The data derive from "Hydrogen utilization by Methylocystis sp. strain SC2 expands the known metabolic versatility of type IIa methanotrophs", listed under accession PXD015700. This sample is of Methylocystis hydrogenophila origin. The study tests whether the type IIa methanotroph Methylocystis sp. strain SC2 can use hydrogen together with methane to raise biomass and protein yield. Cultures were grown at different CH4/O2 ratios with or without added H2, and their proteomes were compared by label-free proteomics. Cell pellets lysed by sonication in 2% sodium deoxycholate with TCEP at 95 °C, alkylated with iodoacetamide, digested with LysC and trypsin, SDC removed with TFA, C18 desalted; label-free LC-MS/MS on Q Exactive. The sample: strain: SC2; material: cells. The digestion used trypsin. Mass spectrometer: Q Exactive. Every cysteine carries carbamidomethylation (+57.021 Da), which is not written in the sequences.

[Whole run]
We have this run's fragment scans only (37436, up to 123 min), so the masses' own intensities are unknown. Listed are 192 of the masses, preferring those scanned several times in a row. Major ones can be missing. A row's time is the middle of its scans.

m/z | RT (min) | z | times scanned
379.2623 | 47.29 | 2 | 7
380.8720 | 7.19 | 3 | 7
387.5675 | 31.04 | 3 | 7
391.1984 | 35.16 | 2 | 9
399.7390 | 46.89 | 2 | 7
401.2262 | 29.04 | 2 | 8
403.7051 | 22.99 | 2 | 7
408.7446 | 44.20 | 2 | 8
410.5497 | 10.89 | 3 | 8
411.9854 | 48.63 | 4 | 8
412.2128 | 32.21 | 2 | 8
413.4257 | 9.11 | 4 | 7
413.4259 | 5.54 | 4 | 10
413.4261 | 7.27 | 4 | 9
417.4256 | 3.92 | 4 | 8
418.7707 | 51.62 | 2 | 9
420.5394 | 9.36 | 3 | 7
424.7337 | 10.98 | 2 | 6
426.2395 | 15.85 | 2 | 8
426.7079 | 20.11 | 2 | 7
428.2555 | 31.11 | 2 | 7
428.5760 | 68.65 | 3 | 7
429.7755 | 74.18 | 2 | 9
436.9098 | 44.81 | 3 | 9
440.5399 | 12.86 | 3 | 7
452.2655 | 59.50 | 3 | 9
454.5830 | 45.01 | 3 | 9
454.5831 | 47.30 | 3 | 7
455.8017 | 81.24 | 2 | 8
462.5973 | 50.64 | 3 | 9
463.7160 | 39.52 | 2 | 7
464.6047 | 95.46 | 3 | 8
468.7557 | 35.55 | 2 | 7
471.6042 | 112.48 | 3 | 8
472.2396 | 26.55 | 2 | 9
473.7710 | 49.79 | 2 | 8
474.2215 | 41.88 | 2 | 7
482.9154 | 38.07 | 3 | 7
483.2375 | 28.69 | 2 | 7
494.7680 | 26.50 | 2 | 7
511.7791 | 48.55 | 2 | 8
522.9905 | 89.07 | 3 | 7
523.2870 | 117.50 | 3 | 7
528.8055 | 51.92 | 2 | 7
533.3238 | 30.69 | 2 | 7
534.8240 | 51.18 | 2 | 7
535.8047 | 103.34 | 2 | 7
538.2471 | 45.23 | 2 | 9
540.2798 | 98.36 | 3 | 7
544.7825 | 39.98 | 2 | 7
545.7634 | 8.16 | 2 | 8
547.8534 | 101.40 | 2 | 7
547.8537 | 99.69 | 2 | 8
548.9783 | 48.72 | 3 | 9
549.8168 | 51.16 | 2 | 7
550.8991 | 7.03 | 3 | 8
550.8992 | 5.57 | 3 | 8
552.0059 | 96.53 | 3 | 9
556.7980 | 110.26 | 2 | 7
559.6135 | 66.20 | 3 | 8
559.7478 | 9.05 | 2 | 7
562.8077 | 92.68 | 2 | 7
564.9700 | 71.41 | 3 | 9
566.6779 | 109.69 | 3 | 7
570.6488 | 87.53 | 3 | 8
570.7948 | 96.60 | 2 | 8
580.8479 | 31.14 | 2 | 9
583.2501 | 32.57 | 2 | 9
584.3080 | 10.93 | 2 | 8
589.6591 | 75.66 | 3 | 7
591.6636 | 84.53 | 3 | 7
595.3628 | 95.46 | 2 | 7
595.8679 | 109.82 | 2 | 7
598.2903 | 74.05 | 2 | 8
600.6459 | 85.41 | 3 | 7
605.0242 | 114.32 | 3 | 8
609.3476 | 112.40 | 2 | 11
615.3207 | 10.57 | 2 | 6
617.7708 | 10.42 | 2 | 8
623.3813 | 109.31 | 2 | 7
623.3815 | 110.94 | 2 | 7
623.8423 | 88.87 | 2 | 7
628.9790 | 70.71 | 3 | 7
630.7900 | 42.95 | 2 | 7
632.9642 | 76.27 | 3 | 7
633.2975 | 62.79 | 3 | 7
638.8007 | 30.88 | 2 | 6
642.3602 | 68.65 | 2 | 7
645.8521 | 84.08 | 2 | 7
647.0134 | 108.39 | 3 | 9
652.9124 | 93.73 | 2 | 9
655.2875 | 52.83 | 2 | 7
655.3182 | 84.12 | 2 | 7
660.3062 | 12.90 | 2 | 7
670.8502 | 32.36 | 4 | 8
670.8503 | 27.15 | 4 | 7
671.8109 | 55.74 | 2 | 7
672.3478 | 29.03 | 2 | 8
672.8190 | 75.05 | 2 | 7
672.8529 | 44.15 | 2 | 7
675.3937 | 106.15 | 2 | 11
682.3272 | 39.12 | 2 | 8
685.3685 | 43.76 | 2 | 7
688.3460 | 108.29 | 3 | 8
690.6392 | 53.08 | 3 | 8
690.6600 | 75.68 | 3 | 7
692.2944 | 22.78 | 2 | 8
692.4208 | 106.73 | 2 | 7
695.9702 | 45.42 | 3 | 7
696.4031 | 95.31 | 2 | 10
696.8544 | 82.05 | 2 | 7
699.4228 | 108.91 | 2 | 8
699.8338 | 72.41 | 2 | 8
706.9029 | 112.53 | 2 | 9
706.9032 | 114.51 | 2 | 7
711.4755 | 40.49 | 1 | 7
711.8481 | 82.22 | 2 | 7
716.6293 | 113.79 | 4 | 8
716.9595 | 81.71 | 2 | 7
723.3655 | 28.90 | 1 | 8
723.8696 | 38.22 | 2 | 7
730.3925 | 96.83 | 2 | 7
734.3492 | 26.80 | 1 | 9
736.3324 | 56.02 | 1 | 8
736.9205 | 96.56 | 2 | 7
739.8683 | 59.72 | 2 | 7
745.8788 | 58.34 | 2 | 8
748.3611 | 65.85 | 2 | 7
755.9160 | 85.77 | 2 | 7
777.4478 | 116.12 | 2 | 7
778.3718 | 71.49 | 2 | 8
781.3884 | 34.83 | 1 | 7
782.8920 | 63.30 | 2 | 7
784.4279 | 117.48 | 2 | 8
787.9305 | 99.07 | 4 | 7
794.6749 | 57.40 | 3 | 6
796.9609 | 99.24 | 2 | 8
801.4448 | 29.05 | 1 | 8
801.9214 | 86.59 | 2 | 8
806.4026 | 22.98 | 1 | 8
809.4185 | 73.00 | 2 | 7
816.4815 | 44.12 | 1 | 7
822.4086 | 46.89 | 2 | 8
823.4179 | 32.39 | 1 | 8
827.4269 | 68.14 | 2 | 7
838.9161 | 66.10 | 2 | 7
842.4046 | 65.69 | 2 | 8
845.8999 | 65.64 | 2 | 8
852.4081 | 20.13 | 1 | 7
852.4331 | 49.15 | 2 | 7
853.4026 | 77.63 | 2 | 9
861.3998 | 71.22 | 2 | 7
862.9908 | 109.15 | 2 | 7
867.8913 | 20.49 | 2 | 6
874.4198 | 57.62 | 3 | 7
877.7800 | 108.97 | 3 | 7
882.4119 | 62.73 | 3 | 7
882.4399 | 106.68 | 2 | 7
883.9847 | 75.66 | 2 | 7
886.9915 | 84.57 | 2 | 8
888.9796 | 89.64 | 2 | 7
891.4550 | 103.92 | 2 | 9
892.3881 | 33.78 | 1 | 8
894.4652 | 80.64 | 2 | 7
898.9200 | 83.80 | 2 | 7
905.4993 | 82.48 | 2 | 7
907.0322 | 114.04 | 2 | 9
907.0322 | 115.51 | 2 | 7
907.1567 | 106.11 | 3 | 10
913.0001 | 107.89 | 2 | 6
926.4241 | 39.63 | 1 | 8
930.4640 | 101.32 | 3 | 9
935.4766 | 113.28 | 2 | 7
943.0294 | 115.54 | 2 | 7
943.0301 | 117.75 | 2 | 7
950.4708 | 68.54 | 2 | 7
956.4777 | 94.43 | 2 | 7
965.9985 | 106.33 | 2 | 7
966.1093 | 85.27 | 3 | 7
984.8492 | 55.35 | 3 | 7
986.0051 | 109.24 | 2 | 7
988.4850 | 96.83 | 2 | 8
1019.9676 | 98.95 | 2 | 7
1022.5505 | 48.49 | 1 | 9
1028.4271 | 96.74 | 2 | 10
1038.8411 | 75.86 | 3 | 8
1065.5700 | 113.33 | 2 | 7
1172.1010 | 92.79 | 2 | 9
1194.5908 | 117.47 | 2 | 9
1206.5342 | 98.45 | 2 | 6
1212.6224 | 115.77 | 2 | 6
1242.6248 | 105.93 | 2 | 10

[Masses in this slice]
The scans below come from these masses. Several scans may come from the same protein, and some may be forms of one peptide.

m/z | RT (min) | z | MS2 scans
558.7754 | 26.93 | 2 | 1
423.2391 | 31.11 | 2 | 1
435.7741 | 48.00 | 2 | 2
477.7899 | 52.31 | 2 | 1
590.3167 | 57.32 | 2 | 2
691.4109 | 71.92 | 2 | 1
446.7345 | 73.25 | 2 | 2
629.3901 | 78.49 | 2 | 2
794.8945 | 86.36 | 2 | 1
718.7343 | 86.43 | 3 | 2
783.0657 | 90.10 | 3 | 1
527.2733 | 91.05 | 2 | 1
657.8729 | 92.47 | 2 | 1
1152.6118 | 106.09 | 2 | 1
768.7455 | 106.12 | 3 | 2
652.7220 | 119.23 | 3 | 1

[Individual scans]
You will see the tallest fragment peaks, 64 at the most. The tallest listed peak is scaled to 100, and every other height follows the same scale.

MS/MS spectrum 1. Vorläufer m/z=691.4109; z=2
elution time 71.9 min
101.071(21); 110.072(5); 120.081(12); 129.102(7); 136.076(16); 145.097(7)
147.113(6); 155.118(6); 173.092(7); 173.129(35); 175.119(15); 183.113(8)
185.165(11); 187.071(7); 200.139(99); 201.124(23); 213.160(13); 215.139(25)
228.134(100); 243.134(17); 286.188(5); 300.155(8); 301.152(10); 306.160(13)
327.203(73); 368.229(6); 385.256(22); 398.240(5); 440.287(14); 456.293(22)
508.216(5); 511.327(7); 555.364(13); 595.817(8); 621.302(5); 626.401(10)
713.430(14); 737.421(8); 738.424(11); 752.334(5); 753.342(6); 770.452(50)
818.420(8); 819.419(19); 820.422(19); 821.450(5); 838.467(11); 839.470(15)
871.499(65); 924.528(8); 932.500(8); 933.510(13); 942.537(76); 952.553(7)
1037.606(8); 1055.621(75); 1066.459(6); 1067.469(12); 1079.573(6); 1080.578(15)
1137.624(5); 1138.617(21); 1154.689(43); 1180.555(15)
Top candidate: NIVLATGSAVAPLR, 99%
Protein: Dihydrolipoyl dehydrogenase (F7D13_04260, A0ABX6EES5, Methylocystis rosea)
Assignments: internal AT-CO at 145.097, internal AT at 173.092, y1 at 175.119, internal IV-CO at 185.165, a2 at 200.139, internal IV at 213.160, b2 at 228.134, b3 at 327.203, y3-NH3 at 368.229, y3 at 385.256, b4 at 440.287, y4 at 456.293, b5 at 511.327, y5 at 555.364, y6 at 626.401, y7 at 713.430, y8 at 770.452, y9 at 871.499, y10-H2O at 924.528, y10 at 942.537, y11-H2O at 1037.606, y11 at 1055.621, y12 at 1154.689

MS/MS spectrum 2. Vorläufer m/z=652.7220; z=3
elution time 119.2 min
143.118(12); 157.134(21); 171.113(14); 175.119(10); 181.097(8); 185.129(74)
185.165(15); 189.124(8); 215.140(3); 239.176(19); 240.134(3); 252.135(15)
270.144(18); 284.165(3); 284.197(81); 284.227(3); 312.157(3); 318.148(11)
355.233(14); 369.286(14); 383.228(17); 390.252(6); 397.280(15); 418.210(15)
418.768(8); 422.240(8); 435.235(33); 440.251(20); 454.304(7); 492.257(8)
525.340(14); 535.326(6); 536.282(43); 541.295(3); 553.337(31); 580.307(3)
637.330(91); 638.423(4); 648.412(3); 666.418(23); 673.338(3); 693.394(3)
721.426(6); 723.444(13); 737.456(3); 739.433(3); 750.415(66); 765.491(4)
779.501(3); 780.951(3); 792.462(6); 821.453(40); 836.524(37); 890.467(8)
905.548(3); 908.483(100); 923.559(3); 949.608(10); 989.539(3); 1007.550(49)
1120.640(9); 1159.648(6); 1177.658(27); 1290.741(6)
Top candidate: IAVIPTALGIVSALTTPYR, 99%
Protein: LysR family transcriptional regulator (EHO51_01440, A0A3G8MB57, Methylocystis rosea)
Assignments: internal AV-CO at 143.118, a2 at 157.134, internal AV at 171.113, y1 at 175.119, b2 at 185.129, internal LT at 215.140, internal PTA-H2O at 252.135, internal PTA at 270.144, b3 at 284.197, internal ALGI at 355.233, a4 at 369.286, internal IPTA at 383.228, b4 at 397.280, y3-NH3 at 418.210, y3 at 435.235, internal PTALG at 440.251, y4 at 536.282, internal PTALGI at 553.337, y5 at 637.330, a7 at 638.423, b7-H2O at 648.412, b7 at 666.418, y6 at 750.415, b8 at 779.501, y7 at 821.453, b9 at 836.524, y8-H2O at 890.467, y8 at 908.483, b10 at 949.608, y9-H2O at 989.539, y9 at 1007.550, y10 at 1120.640, y11-H2O at 1159.648, y11 at 1177.658, y12 at 1290.741

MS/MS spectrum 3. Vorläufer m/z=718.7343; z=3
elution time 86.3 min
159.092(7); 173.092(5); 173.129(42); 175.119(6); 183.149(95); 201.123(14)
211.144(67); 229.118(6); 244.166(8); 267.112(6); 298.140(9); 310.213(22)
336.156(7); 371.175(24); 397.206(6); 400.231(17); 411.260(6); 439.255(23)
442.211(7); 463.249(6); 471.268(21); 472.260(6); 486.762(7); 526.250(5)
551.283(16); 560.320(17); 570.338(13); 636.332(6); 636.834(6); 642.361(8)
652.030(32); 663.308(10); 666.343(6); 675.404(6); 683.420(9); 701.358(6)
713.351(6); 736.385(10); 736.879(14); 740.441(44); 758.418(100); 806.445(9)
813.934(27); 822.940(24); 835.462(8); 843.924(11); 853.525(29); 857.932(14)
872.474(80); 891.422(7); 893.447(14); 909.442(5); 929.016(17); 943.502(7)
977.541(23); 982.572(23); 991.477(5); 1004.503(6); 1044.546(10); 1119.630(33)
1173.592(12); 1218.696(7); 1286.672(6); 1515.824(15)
Top candidate: SIPIVEPEAVHEIGLVAPQR, 99%
Protein: LysR family transcriptional regulator (EHO51_01440, A0A3G8MB57, Methylocystis rosea)
Assignments: a2 at 173.129, y1 at 175.119, internal IP-CO at 183.149, b2 at 201.123, internal IP at 211.144, internal VE at 229.118, internal PEA at 298.140, internal PIV at 310.213, internal PEAV at 397.206, y3 at 400.231, b4 at 411.260, internal PIVE at 439.255, y4 at 471.268, y10++ at 560.320, y5 at 570.338, y18+++ at 652.030, internal PEAVHE at 663.308, y6 at 683.420, y7 at 740.441, y14++ at 758.418, y15-H2O++ at 813.934, y15++ at 822.940, y8 at 853.525, y16++ at 872.474, y17++ at 929.016, y18++ at 977.541, y9 at 982.572, y10 at 1119.630, y11 at 1218.696, y14 at 1515.824

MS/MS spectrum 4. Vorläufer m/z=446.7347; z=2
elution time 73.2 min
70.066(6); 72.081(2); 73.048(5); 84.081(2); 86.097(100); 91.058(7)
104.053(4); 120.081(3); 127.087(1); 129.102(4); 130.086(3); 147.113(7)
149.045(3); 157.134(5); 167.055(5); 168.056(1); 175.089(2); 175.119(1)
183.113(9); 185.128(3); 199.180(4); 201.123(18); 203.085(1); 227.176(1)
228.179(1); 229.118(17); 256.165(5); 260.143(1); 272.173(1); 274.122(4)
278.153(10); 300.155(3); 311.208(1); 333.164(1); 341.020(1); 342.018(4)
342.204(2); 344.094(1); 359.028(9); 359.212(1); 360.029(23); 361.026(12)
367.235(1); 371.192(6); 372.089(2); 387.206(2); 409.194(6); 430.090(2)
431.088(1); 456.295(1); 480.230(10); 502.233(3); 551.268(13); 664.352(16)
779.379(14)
Top candidate: LDLAAMMK, 99%
Protein: Dihydrolipoyl dehydrogenase (F7D13_04260, A0ABX6EES5, Methylocystis rosea)
Assignments: imm. K-NH3 at 84.081, imm. L/I at 86.097, imm. M at 104.053, y1-H2O at 129.102, y1-NH3 at 130.086, y1 at 147.113, internal LA-CO at 157.134, internal AM-CO at 175.089, internal LA at 185.128, a2 at 201.123, internal AM at 203.085, b2 at 229.118, internal LAA at 256.165, y2-H2O at 260.143, internal AAM at 274.122, y2 at 278.153, internal DLA at 300.155, b3 at 342.204, internal DLAA at 371.192, internal LAAM at 387.206, y3 at 409.194, y4 at 480.230, y5 at 551.268, y6 at 664.352, y7 at 779.379

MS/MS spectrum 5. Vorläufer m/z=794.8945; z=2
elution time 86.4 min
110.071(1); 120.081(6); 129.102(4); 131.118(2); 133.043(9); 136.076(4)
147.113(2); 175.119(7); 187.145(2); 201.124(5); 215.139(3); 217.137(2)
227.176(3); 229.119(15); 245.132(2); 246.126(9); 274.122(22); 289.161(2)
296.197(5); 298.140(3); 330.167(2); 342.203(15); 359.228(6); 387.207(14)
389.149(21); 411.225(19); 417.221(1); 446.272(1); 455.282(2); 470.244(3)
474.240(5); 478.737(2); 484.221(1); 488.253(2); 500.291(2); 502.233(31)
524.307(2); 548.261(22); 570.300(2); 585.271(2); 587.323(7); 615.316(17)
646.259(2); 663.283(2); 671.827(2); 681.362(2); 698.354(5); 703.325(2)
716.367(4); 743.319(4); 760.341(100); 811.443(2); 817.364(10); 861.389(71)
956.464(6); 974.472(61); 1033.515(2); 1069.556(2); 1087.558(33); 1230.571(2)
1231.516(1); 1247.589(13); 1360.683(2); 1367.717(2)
Top candidate: IDLCLLTPDMQNR, 99%
Protein: LysR family transcriptional regulator (EHO51_01440, A0A3G8MB57, Methylocystis rosea)
Assignments: imm. C(cam) at 133.043, y1 at 175.119, internal LT-CO at 187.145, a2 at 201.124, internal LT at 215.139, internal LL at 227.176, b2 at 229.119, internal LC-CO at 246.126, internal LC at 274.122, y2 at 289.161, b3 at 342.203, internal LCL at 387.207, internal DLC at 389.149, y3 at 417.221, a4 at 474.240, y8-H2O++ at 478.737, b4-H2O at 484.221, internal CLLT at 488.253, internal LCLL at 500.291, b4 at 502.233, y4 at 548.261, a5 at 587.323, b5 at 615.316, y5-NH3 at 646.259, y5 at 663.283, y6-NH3 at 743.319, y6 at 760.341, b7-H2O at 811.443, y7 at 861.389, y8-H2O at 956.464, y8 at 974.472, y9-H2O at 1069.556, y9 at 1087.558, y10-NH3 at 1230.571, y10 at 1247.589, y11 at 1360.683

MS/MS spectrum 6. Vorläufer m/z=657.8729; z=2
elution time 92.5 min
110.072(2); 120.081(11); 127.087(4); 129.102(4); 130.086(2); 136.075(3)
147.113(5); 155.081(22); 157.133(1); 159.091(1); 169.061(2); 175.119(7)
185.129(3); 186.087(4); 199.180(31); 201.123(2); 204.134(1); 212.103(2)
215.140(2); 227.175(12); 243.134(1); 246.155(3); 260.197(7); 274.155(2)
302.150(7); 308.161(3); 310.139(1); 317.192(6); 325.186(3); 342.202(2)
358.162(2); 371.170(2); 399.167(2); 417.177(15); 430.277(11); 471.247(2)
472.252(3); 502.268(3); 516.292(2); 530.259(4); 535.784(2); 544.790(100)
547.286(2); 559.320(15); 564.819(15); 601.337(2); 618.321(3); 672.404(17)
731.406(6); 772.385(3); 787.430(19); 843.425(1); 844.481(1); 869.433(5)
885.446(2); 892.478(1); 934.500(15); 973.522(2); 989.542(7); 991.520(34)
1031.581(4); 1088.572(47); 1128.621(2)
Top candidate: ILPGFDLEIAAR, 99%
Protein: Dihydrolipoyl dehydrogenase (F7D13_04260, A0ABX6EES5, Methylocystis rosea)
Assignments: imm. F at 120.081, internal PG-CO at 127.087, internal PG at 155.081, internal IA-CO at 157.133, y1 at 175.119, internal IA at 185.129, a2 at 199.180, internal LE-CO at 215.140, b2 at 227.175, internal LE at 243.134, y2 at 246.155, internal PGF at 302.150, y3 at 317.192, internal DLE at 358.162, internal PGFD at 417.177, y4 at 430.277, internal DLEI at 471.247, internal PGFDL at 530.259, y10-H2O++ at 535.784, y10++ at 544.790, y5 at 559.320, y11++ at 601.337, y6 at 672.404, y7 at 787.430, y8 at 934.500, y9 at 991.520, y10 at 1088.572

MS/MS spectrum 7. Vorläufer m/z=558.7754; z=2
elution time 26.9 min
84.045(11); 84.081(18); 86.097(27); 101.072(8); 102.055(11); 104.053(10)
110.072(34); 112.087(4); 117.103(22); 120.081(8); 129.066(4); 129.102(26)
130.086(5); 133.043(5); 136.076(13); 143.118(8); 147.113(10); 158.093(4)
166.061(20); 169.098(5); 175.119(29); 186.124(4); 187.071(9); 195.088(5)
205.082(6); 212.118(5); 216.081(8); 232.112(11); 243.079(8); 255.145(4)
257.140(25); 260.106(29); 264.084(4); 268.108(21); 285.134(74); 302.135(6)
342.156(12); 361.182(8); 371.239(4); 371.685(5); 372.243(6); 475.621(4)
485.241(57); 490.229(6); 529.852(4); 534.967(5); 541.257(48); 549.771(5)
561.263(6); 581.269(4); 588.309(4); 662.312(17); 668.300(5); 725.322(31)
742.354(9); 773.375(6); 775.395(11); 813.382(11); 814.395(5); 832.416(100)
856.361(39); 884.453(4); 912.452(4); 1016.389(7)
Top candidate: FHGLTAEGER, 99%
Protein: LysR family transcriptional regulator (EHO51_01440, A0A3G8MB57, Methylocystis rosea)
Assignments: imm. E-H2O at 84.045, imm. L/I at 86.097, imm. E at 102.055, imm. H at 110.072, imm. R-NH3 at 112.087, imm. F at 120.081, y1-NH3 at 158.093, y1 at 175.119, internal EG at 187.071, internal HG at 195.088, a2 at 257.140, b2 at 285.134, internal TAE at 302.135, b3 at 342.156, y3 at 361.182, y9++ at 485.241, y4 at 490.229, prec-H2O++ at 549.771, y5 at 561.263, y6 at 662.312, y7 at 775.395, b8 at 813.382, y8 at 832.416

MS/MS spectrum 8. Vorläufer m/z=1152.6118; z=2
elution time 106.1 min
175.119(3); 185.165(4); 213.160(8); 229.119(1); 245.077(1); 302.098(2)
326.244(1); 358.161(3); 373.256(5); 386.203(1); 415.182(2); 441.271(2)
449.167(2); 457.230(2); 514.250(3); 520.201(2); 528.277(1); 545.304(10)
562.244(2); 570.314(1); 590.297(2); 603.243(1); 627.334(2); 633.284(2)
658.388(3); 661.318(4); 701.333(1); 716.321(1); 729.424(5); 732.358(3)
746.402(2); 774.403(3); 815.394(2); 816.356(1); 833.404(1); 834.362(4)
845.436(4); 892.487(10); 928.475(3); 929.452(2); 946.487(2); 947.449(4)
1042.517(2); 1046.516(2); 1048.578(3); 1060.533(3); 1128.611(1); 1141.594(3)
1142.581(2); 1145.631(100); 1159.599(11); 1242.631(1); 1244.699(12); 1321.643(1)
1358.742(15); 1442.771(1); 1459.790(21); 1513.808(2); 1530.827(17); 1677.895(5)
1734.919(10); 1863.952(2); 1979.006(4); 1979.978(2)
Top candidate: IVIDEGFATNVPGVYAIGDVVR, 99%
Protein: a variant or close relative of Dihydrolipoyl dehydrogenase (F7D13_04260, A0ABX6EES5, Methylocystis rosea)
Assignments: y1 at 175.119, a2 at 185.165, b2 at 213.160, internal ID at 229.119, internal DE at 245.077, internal DEG at 302.098, b3 at 326.244, internal IDE at 358.161, y3 at 373.256, internal ATNV at 386.203, internal IDEG at 415.182, b4 at 441.271, internal DEGF at 449.167, internal VIDE at 457.230, y5-NH3 at 528.277, y5 at 545.304, b5 at 570.314, b6 at 627.334, y6 at 658.388, y7 at 729.424, b7 at 774.403, b8 at 845.436, y8 at 892.487, b9-H2O at 928.475, b9 at 946.487, b10-H2O at 1042.517, y10 at 1048.578, b10 at 1060.533, y11-NH3 at 1128.611, b11-H2O at 1141.594, b11-NH3 at 1142.581, y11 at 1145.631, b11 at 1159.599, y12 at 1244.699, y13 at 1358.742, y14-NH3 at 1442.771, y14 at 1459.790, y15-NH3 at 1513.808, y15 at 1530.827, y16 at 1677.895, y17 at 1734.919, y18 at 1863.952

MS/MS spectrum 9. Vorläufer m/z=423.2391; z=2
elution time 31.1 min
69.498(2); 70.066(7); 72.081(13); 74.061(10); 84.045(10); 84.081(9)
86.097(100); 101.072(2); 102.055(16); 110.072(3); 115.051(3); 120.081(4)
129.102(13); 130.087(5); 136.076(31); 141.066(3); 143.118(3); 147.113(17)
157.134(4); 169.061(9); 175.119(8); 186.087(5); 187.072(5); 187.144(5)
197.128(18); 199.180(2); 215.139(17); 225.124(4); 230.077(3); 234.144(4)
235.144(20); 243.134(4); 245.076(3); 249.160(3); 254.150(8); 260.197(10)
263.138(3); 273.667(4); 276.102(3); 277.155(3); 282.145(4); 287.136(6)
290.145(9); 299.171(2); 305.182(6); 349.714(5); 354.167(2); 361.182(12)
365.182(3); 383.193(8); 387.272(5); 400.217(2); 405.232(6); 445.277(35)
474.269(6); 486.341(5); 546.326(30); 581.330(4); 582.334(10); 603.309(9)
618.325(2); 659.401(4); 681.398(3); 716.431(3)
Top candidate: EGLTGQLK, 99%
Protein: LysR family transcriptional regulator (EHO51_01440, A0A3G8MB57, Methylocystis rosea)
Assignments: imm. T at 74.061, imm. E-H2O at 84.045, imm. K-NH3 at 84.081, imm. L/I at 86.097, imm. Q at 101.072, a1 at 102.055, y1-H2O at 129.102, y1-NH3 at 130.087, y1 at 147.113, b2-H2O at 169.061, internal GQ at 186.087, b2 at 187.072, internal LT-CO at 187.144, internal LT-H2O at 197.128, internal LT at 215.139, y2 at 260.197, y5++ at 273.667, b3-H2O at 282.145, internal TGQ at 287.136, internal GQL at 299.171, y7-H2O++ at 349.714, b4-H2O at 383.193, internal LTGQ at 400.217, y4 at 445.277, y5 at 546.326, y7 at 716.431

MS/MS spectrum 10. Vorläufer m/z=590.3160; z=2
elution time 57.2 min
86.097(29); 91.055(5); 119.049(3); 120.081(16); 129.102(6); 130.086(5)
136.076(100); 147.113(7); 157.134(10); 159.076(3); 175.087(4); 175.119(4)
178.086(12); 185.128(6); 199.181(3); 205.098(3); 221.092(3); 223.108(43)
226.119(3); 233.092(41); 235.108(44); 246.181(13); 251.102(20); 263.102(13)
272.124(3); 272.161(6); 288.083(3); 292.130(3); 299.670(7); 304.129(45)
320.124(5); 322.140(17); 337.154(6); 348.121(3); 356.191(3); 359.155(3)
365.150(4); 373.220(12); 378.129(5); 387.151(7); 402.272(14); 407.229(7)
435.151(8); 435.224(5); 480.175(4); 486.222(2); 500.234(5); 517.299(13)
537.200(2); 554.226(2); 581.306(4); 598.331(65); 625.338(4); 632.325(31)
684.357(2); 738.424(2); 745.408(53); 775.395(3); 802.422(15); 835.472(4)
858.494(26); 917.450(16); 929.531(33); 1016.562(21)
Top candidate: YSALIDDGVVK, 99%
Protein: Glutathione-dependent peroxiredoxin (F7D13_09935, A0ABX6EJY1, Methylocystis rosea)
Assignments: imm. L/I at 86.097, y1-H2O at 129.102, y1-NH3 at 130.086, imm. Y at 136.076, y1 at 147.113, internal AL-CO at 157.134, internal SA at 159.076, internal AL at 185.128, a2 at 223.108, b2-H2O at 233.092, y2 at 246.181, b2 at 251.102, internal DGV at 272.124, internal SAL at 272.161, internal DDG at 288.083, b3-H2O at 304.129, b3 at 322.140, internal DDGV at 387.151, y4 at 402.272, a4 at 407.229, b4 at 435.224, y5 at 517.299, prec-H2O++ at 581.306, y6 at 632.325, y7 at 745.408, y8 at 858.494, y9 at 929.531, y10 at 1016.562

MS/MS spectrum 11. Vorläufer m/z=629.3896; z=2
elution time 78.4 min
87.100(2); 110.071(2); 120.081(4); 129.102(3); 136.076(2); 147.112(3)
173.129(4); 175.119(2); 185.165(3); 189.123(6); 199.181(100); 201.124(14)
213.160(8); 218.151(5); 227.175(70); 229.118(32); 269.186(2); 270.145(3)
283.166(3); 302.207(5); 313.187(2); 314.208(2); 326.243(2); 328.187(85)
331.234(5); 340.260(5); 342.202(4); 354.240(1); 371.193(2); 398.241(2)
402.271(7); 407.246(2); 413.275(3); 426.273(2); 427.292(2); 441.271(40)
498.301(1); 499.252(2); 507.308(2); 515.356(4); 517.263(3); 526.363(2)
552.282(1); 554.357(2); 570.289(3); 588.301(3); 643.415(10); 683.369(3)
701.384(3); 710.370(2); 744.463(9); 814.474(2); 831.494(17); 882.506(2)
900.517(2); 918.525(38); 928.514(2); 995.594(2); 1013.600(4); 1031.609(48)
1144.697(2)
Top candidate: LILSSTGALALAK, 99%
Protein: Dihydrolipoyl dehydrogenase (F7D13_04260, A0ABX6EES5, Methylocystis rosea)
Assignments: y1-H2O at 129.102, y1 at 147.112, a2 at 199.181, y2-NH3 at 201.124, y2 at 218.151, b2 at 227.175, internal GALA at 313.187, y3-NH3 at 314.208, y3 at 331.234, b3 at 340.260, y4 at 402.271, y9-H2O++ at 407.246, b4 at 427.292, y11-H2O++ at 507.308, y5 at 515.356, y7 at 643.415, y8 at 744.463, y9-NH3 at 814.474, y9 at 831.494, y10-H2O at 900.517, y10 at 918.525, y11-H2O at 1013.600, y11 at 1031.609, y12 at 1144.697

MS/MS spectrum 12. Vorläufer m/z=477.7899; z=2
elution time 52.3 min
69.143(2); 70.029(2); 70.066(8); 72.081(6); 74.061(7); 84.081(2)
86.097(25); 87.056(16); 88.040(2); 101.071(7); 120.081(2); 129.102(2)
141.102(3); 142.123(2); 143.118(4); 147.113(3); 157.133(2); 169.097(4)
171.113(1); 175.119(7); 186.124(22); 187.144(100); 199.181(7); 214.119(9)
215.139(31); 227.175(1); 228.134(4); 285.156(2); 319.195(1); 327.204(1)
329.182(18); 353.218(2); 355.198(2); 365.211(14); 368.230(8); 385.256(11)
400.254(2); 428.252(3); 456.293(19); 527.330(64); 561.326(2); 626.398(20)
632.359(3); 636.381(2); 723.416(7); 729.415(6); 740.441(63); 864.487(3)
Top candidate: TLNVAAPLR, 99%
Protein: LysR family transcriptional regulator (EHO51_01440, A0A3G8MB57, Methylocystis rosea)
Assignments: imm. P at 70.066, imm. V at 72.081, a1 at 74.061, imm. L/I at 86.097, imm. N at 87.056, internal AP-CO at 141.102, internal VA-CO at 143.118, internal AP at 169.097, internal VA at 171.113, y1 at 175.119, internal NV-CO at 186.124, a2 at 187.144, internal NV at 214.119, b2 at 215.139, internal LN at 228.134, internal NVA at 285.156, internal LNV at 327.204, b3 at 329.182, internal AAPL at 353.218, y3-NH3 at 368.230, y3 at 385.256, a4 at 400.254, b4 at 428.252, y4 at 456.293, y5 at 527.330, y6 at 626.398, y7-NH3 at 723.416, y7 at 740.441

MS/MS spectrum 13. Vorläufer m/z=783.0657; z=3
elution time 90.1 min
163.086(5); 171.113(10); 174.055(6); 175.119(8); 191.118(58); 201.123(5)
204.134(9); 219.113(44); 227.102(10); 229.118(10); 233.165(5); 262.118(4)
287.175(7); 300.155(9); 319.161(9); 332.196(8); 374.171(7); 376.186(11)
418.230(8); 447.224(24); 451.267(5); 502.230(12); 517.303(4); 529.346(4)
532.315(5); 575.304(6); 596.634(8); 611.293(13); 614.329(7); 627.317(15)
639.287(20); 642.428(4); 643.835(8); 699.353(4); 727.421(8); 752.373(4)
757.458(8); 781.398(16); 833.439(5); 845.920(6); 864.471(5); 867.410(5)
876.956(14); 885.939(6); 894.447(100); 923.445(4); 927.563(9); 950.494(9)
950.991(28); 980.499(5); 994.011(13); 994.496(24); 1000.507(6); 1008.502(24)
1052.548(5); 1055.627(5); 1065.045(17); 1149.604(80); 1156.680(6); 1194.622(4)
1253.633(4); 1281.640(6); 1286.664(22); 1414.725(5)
Top candidate: no peptide assigned

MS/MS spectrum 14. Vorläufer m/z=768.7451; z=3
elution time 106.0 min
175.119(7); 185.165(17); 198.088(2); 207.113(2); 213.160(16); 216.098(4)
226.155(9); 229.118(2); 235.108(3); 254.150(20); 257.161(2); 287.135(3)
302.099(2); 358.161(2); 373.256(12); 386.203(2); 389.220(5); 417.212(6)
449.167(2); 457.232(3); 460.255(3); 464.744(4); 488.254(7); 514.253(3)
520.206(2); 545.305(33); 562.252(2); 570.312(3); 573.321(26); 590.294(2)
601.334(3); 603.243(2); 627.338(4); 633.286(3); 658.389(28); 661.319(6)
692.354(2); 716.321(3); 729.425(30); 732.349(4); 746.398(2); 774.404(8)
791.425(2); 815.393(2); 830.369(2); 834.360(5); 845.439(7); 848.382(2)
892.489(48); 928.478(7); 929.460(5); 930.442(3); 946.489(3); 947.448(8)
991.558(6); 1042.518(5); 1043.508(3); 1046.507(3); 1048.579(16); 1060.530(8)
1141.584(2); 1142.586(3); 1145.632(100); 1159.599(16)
Same neutral mass as scan 8, in a different charge state and at about the same time. The peaks in common include scan 8's y1, y3, y5, y6, y7, y8, y10 and y11.
Top candidate: IVIDEGFATNVPGVYAIGDVVR, 99%
Protein: a variant or close relative of Dihydrolipoyl dehydrogenase (F7D13_04260, A0ABX6EES5, Methylocystis rosea)
Assignments: y1 at 175.119, a2 at 185.165, internal TN-H2O at 198.088, internal YA-CO at 207.113, b2 at 213.160, internal TN at 216.098, internal ID at 229.118, internal YA at 235.108, internal VPG at 254.150, y2-NH3 at 257.161, internal ATN at 287.135, internal DEG at 302.099, internal IDE at 358.161, y3 at 373.256, internal ATNV at 386.203, internal PGVY at 417.212, internal DEGF at 449.167, internal VIDE at 457.232, internal PGVYA at 488.254, y5 at 545.305, b5 at 570.312, y11++ at 573.321, internal PGVYAI at 601.334, b6 at 627.338, y6 at 658.389, y7 at 729.425, b7 at 774.404, b8 at 845.439, y8 at 892.489, b9-H2O at 928.478, b9 at 946.489, y9 at 991.558, b10-H2O at 1042.518, b10-NH3 at 1043.508, y10 at 1048.579, b10 at 1060.530, b11-H2O at 1141.584, b11-H2O isotope at 1142.586, y11 at 1145.632, b11 at 1159.599

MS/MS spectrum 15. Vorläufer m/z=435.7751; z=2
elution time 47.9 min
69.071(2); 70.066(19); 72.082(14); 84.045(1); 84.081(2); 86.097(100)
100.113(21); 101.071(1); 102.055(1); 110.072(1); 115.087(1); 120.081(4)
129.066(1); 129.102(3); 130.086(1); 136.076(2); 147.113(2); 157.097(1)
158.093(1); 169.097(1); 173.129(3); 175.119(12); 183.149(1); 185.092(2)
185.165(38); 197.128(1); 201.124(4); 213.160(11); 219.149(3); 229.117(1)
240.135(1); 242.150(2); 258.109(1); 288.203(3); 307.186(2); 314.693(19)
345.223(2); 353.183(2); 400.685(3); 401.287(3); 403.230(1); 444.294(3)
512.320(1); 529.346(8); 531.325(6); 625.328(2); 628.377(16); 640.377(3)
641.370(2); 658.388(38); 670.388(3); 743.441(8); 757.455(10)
Top candidate: IVEQLIR, 99%
Protein: LysR family transcriptional regulator (EHO51_01440, A0A3G8MB57, Methylocystis rosea)
Assignments: imm. V at 72.082, imm. E-H2O at 84.045, imm. L/I at 86.097, imm. Q at 101.071, imm. E at 102.055, y1-NH3 at 158.093, y1 at 175.119, a2 at 185.165, internal VE-CO at 201.124, b2 at 213.160, internal VE at 229.117, internal QL at 242.150, internal EQ at 258.109, y2 at 288.203, y3 at 401.287, y4-NH3 at 512.320, y4 at 529.346, y5-H2O at 640.377, y5 at 658.388, y6 at 757.455

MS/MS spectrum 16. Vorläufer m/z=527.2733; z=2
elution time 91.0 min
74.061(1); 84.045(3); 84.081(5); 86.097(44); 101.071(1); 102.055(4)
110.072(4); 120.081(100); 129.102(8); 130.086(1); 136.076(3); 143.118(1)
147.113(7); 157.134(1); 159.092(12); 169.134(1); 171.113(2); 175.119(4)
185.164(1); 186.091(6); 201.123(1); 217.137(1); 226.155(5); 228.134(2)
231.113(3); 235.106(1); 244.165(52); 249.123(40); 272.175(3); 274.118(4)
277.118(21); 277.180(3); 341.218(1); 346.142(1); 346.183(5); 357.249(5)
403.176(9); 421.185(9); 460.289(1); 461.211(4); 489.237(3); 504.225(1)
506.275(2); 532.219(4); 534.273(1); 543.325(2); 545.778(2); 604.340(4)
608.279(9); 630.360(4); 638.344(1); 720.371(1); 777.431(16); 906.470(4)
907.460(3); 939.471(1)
Top candidate: FEFSWIPK, 99%
Protein: N-methyl-D-aspartate receptor NMDAR2C subunit (EHO51_01135, A0A3G8M376, Methylocystis rosea)
Assignments: imm. E-H2O at 84.045, imm. K-NH3 at 84.081, imm. L/I at 86.097, imm. E at 102.055, imm. F at 120.081, y1-H2O at 129.102, y1-NH3 at 130.086, y1 at 147.113, imm. W at 159.092, y2-H2O at 226.155, internal FS at 235.106, y2 at 244.165, a2 at 249.123, internal SW at 274.118, b2 at 277.118, y3 at 357.249, internal FSW-H2O at 403.176, internal FSW at 421.185, internal FSWI at 534.273, y4 at 543.325, y5 at 630.360, y6 at 777.431, y7 at 906.470

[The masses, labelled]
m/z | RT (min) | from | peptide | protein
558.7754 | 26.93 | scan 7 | FHGLTAEGER | LysR family transcriptional regulator (A0A3G8MB57)
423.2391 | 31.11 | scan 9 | EGLTGQLK | LysR family transcriptional regulator (A0A3G8MB57)
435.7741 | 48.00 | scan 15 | IVEQLIR | LysR family transcriptional regulator (A0A3G8MB57)
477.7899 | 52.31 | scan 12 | TLNVAAPLR | LysR family transcriptional regulator (A0A3G8MB57)
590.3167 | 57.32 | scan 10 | YSALIDDGVVK | Glutathione-dependent peroxiredoxin (A0ABX6EJY1)
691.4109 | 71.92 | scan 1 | NIVLATGSAVAPLR | Dihydrolipoyl dehydrogenase (A0ABX6EES5)
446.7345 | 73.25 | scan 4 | LDLAAMMK | Dihydrolipoyl dehydrogenase (A0ABX6EES5)
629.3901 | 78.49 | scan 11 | LILSSTGALALAK | Dihydrolipoyl dehydrogenase (A0ABX6EES5)
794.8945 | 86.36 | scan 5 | IDLCLLTPDMQNR | LysR family transcriptional regulator (A0A3G8MB57)
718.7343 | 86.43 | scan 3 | SIPIVEPEAVHEIGLVAPQR | LysR family transcriptional regulator (A0A3G8MB57)
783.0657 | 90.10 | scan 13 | unlabelled | -
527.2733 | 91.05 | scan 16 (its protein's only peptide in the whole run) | FEFSWIPK | N-methyl-D-aspartate receptor NMDAR2C subunit (A0A3G8M376) (rests on one peptide)
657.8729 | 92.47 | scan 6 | ILPGFDLEIAAR | Dihydrolipoyl dehydrogenase (A0ABX6EES5)
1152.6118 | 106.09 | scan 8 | IVIDEGFATNVPGVYAIGDVVR | a variant or close relative of Dihydrolipoyl dehydrogenase (A0ABX6EES5)
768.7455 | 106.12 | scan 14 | IVIDEGFATNVPGVYAIGDVVR | a variant or close relative of Dihydrolipoyl dehydrogenase (A0ABX6EES5)
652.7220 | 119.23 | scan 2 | IAVIPTALGIVSALTTPYR | LysR family transcriptional regulator (A0A3G8MB57)

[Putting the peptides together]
- Scans 1, 4, 6, 8, 11 and 14: 5 peptides of Dihydrolipoyl dehydrogenase (F7D13_04260, A0ABX6EES5, Methylocystis rosea) or of its close relatives.
- Scans 2, 3, 5, 7, 9, 12 and 15: 7 peptides of LysR family transcriptional regulator (EHO51_01440, A0A3G8MB57, Methylocystis rosea). These scans cover residues 53-62, 86-112, 188-200, 202-208 and 246-274 of its 299 residues.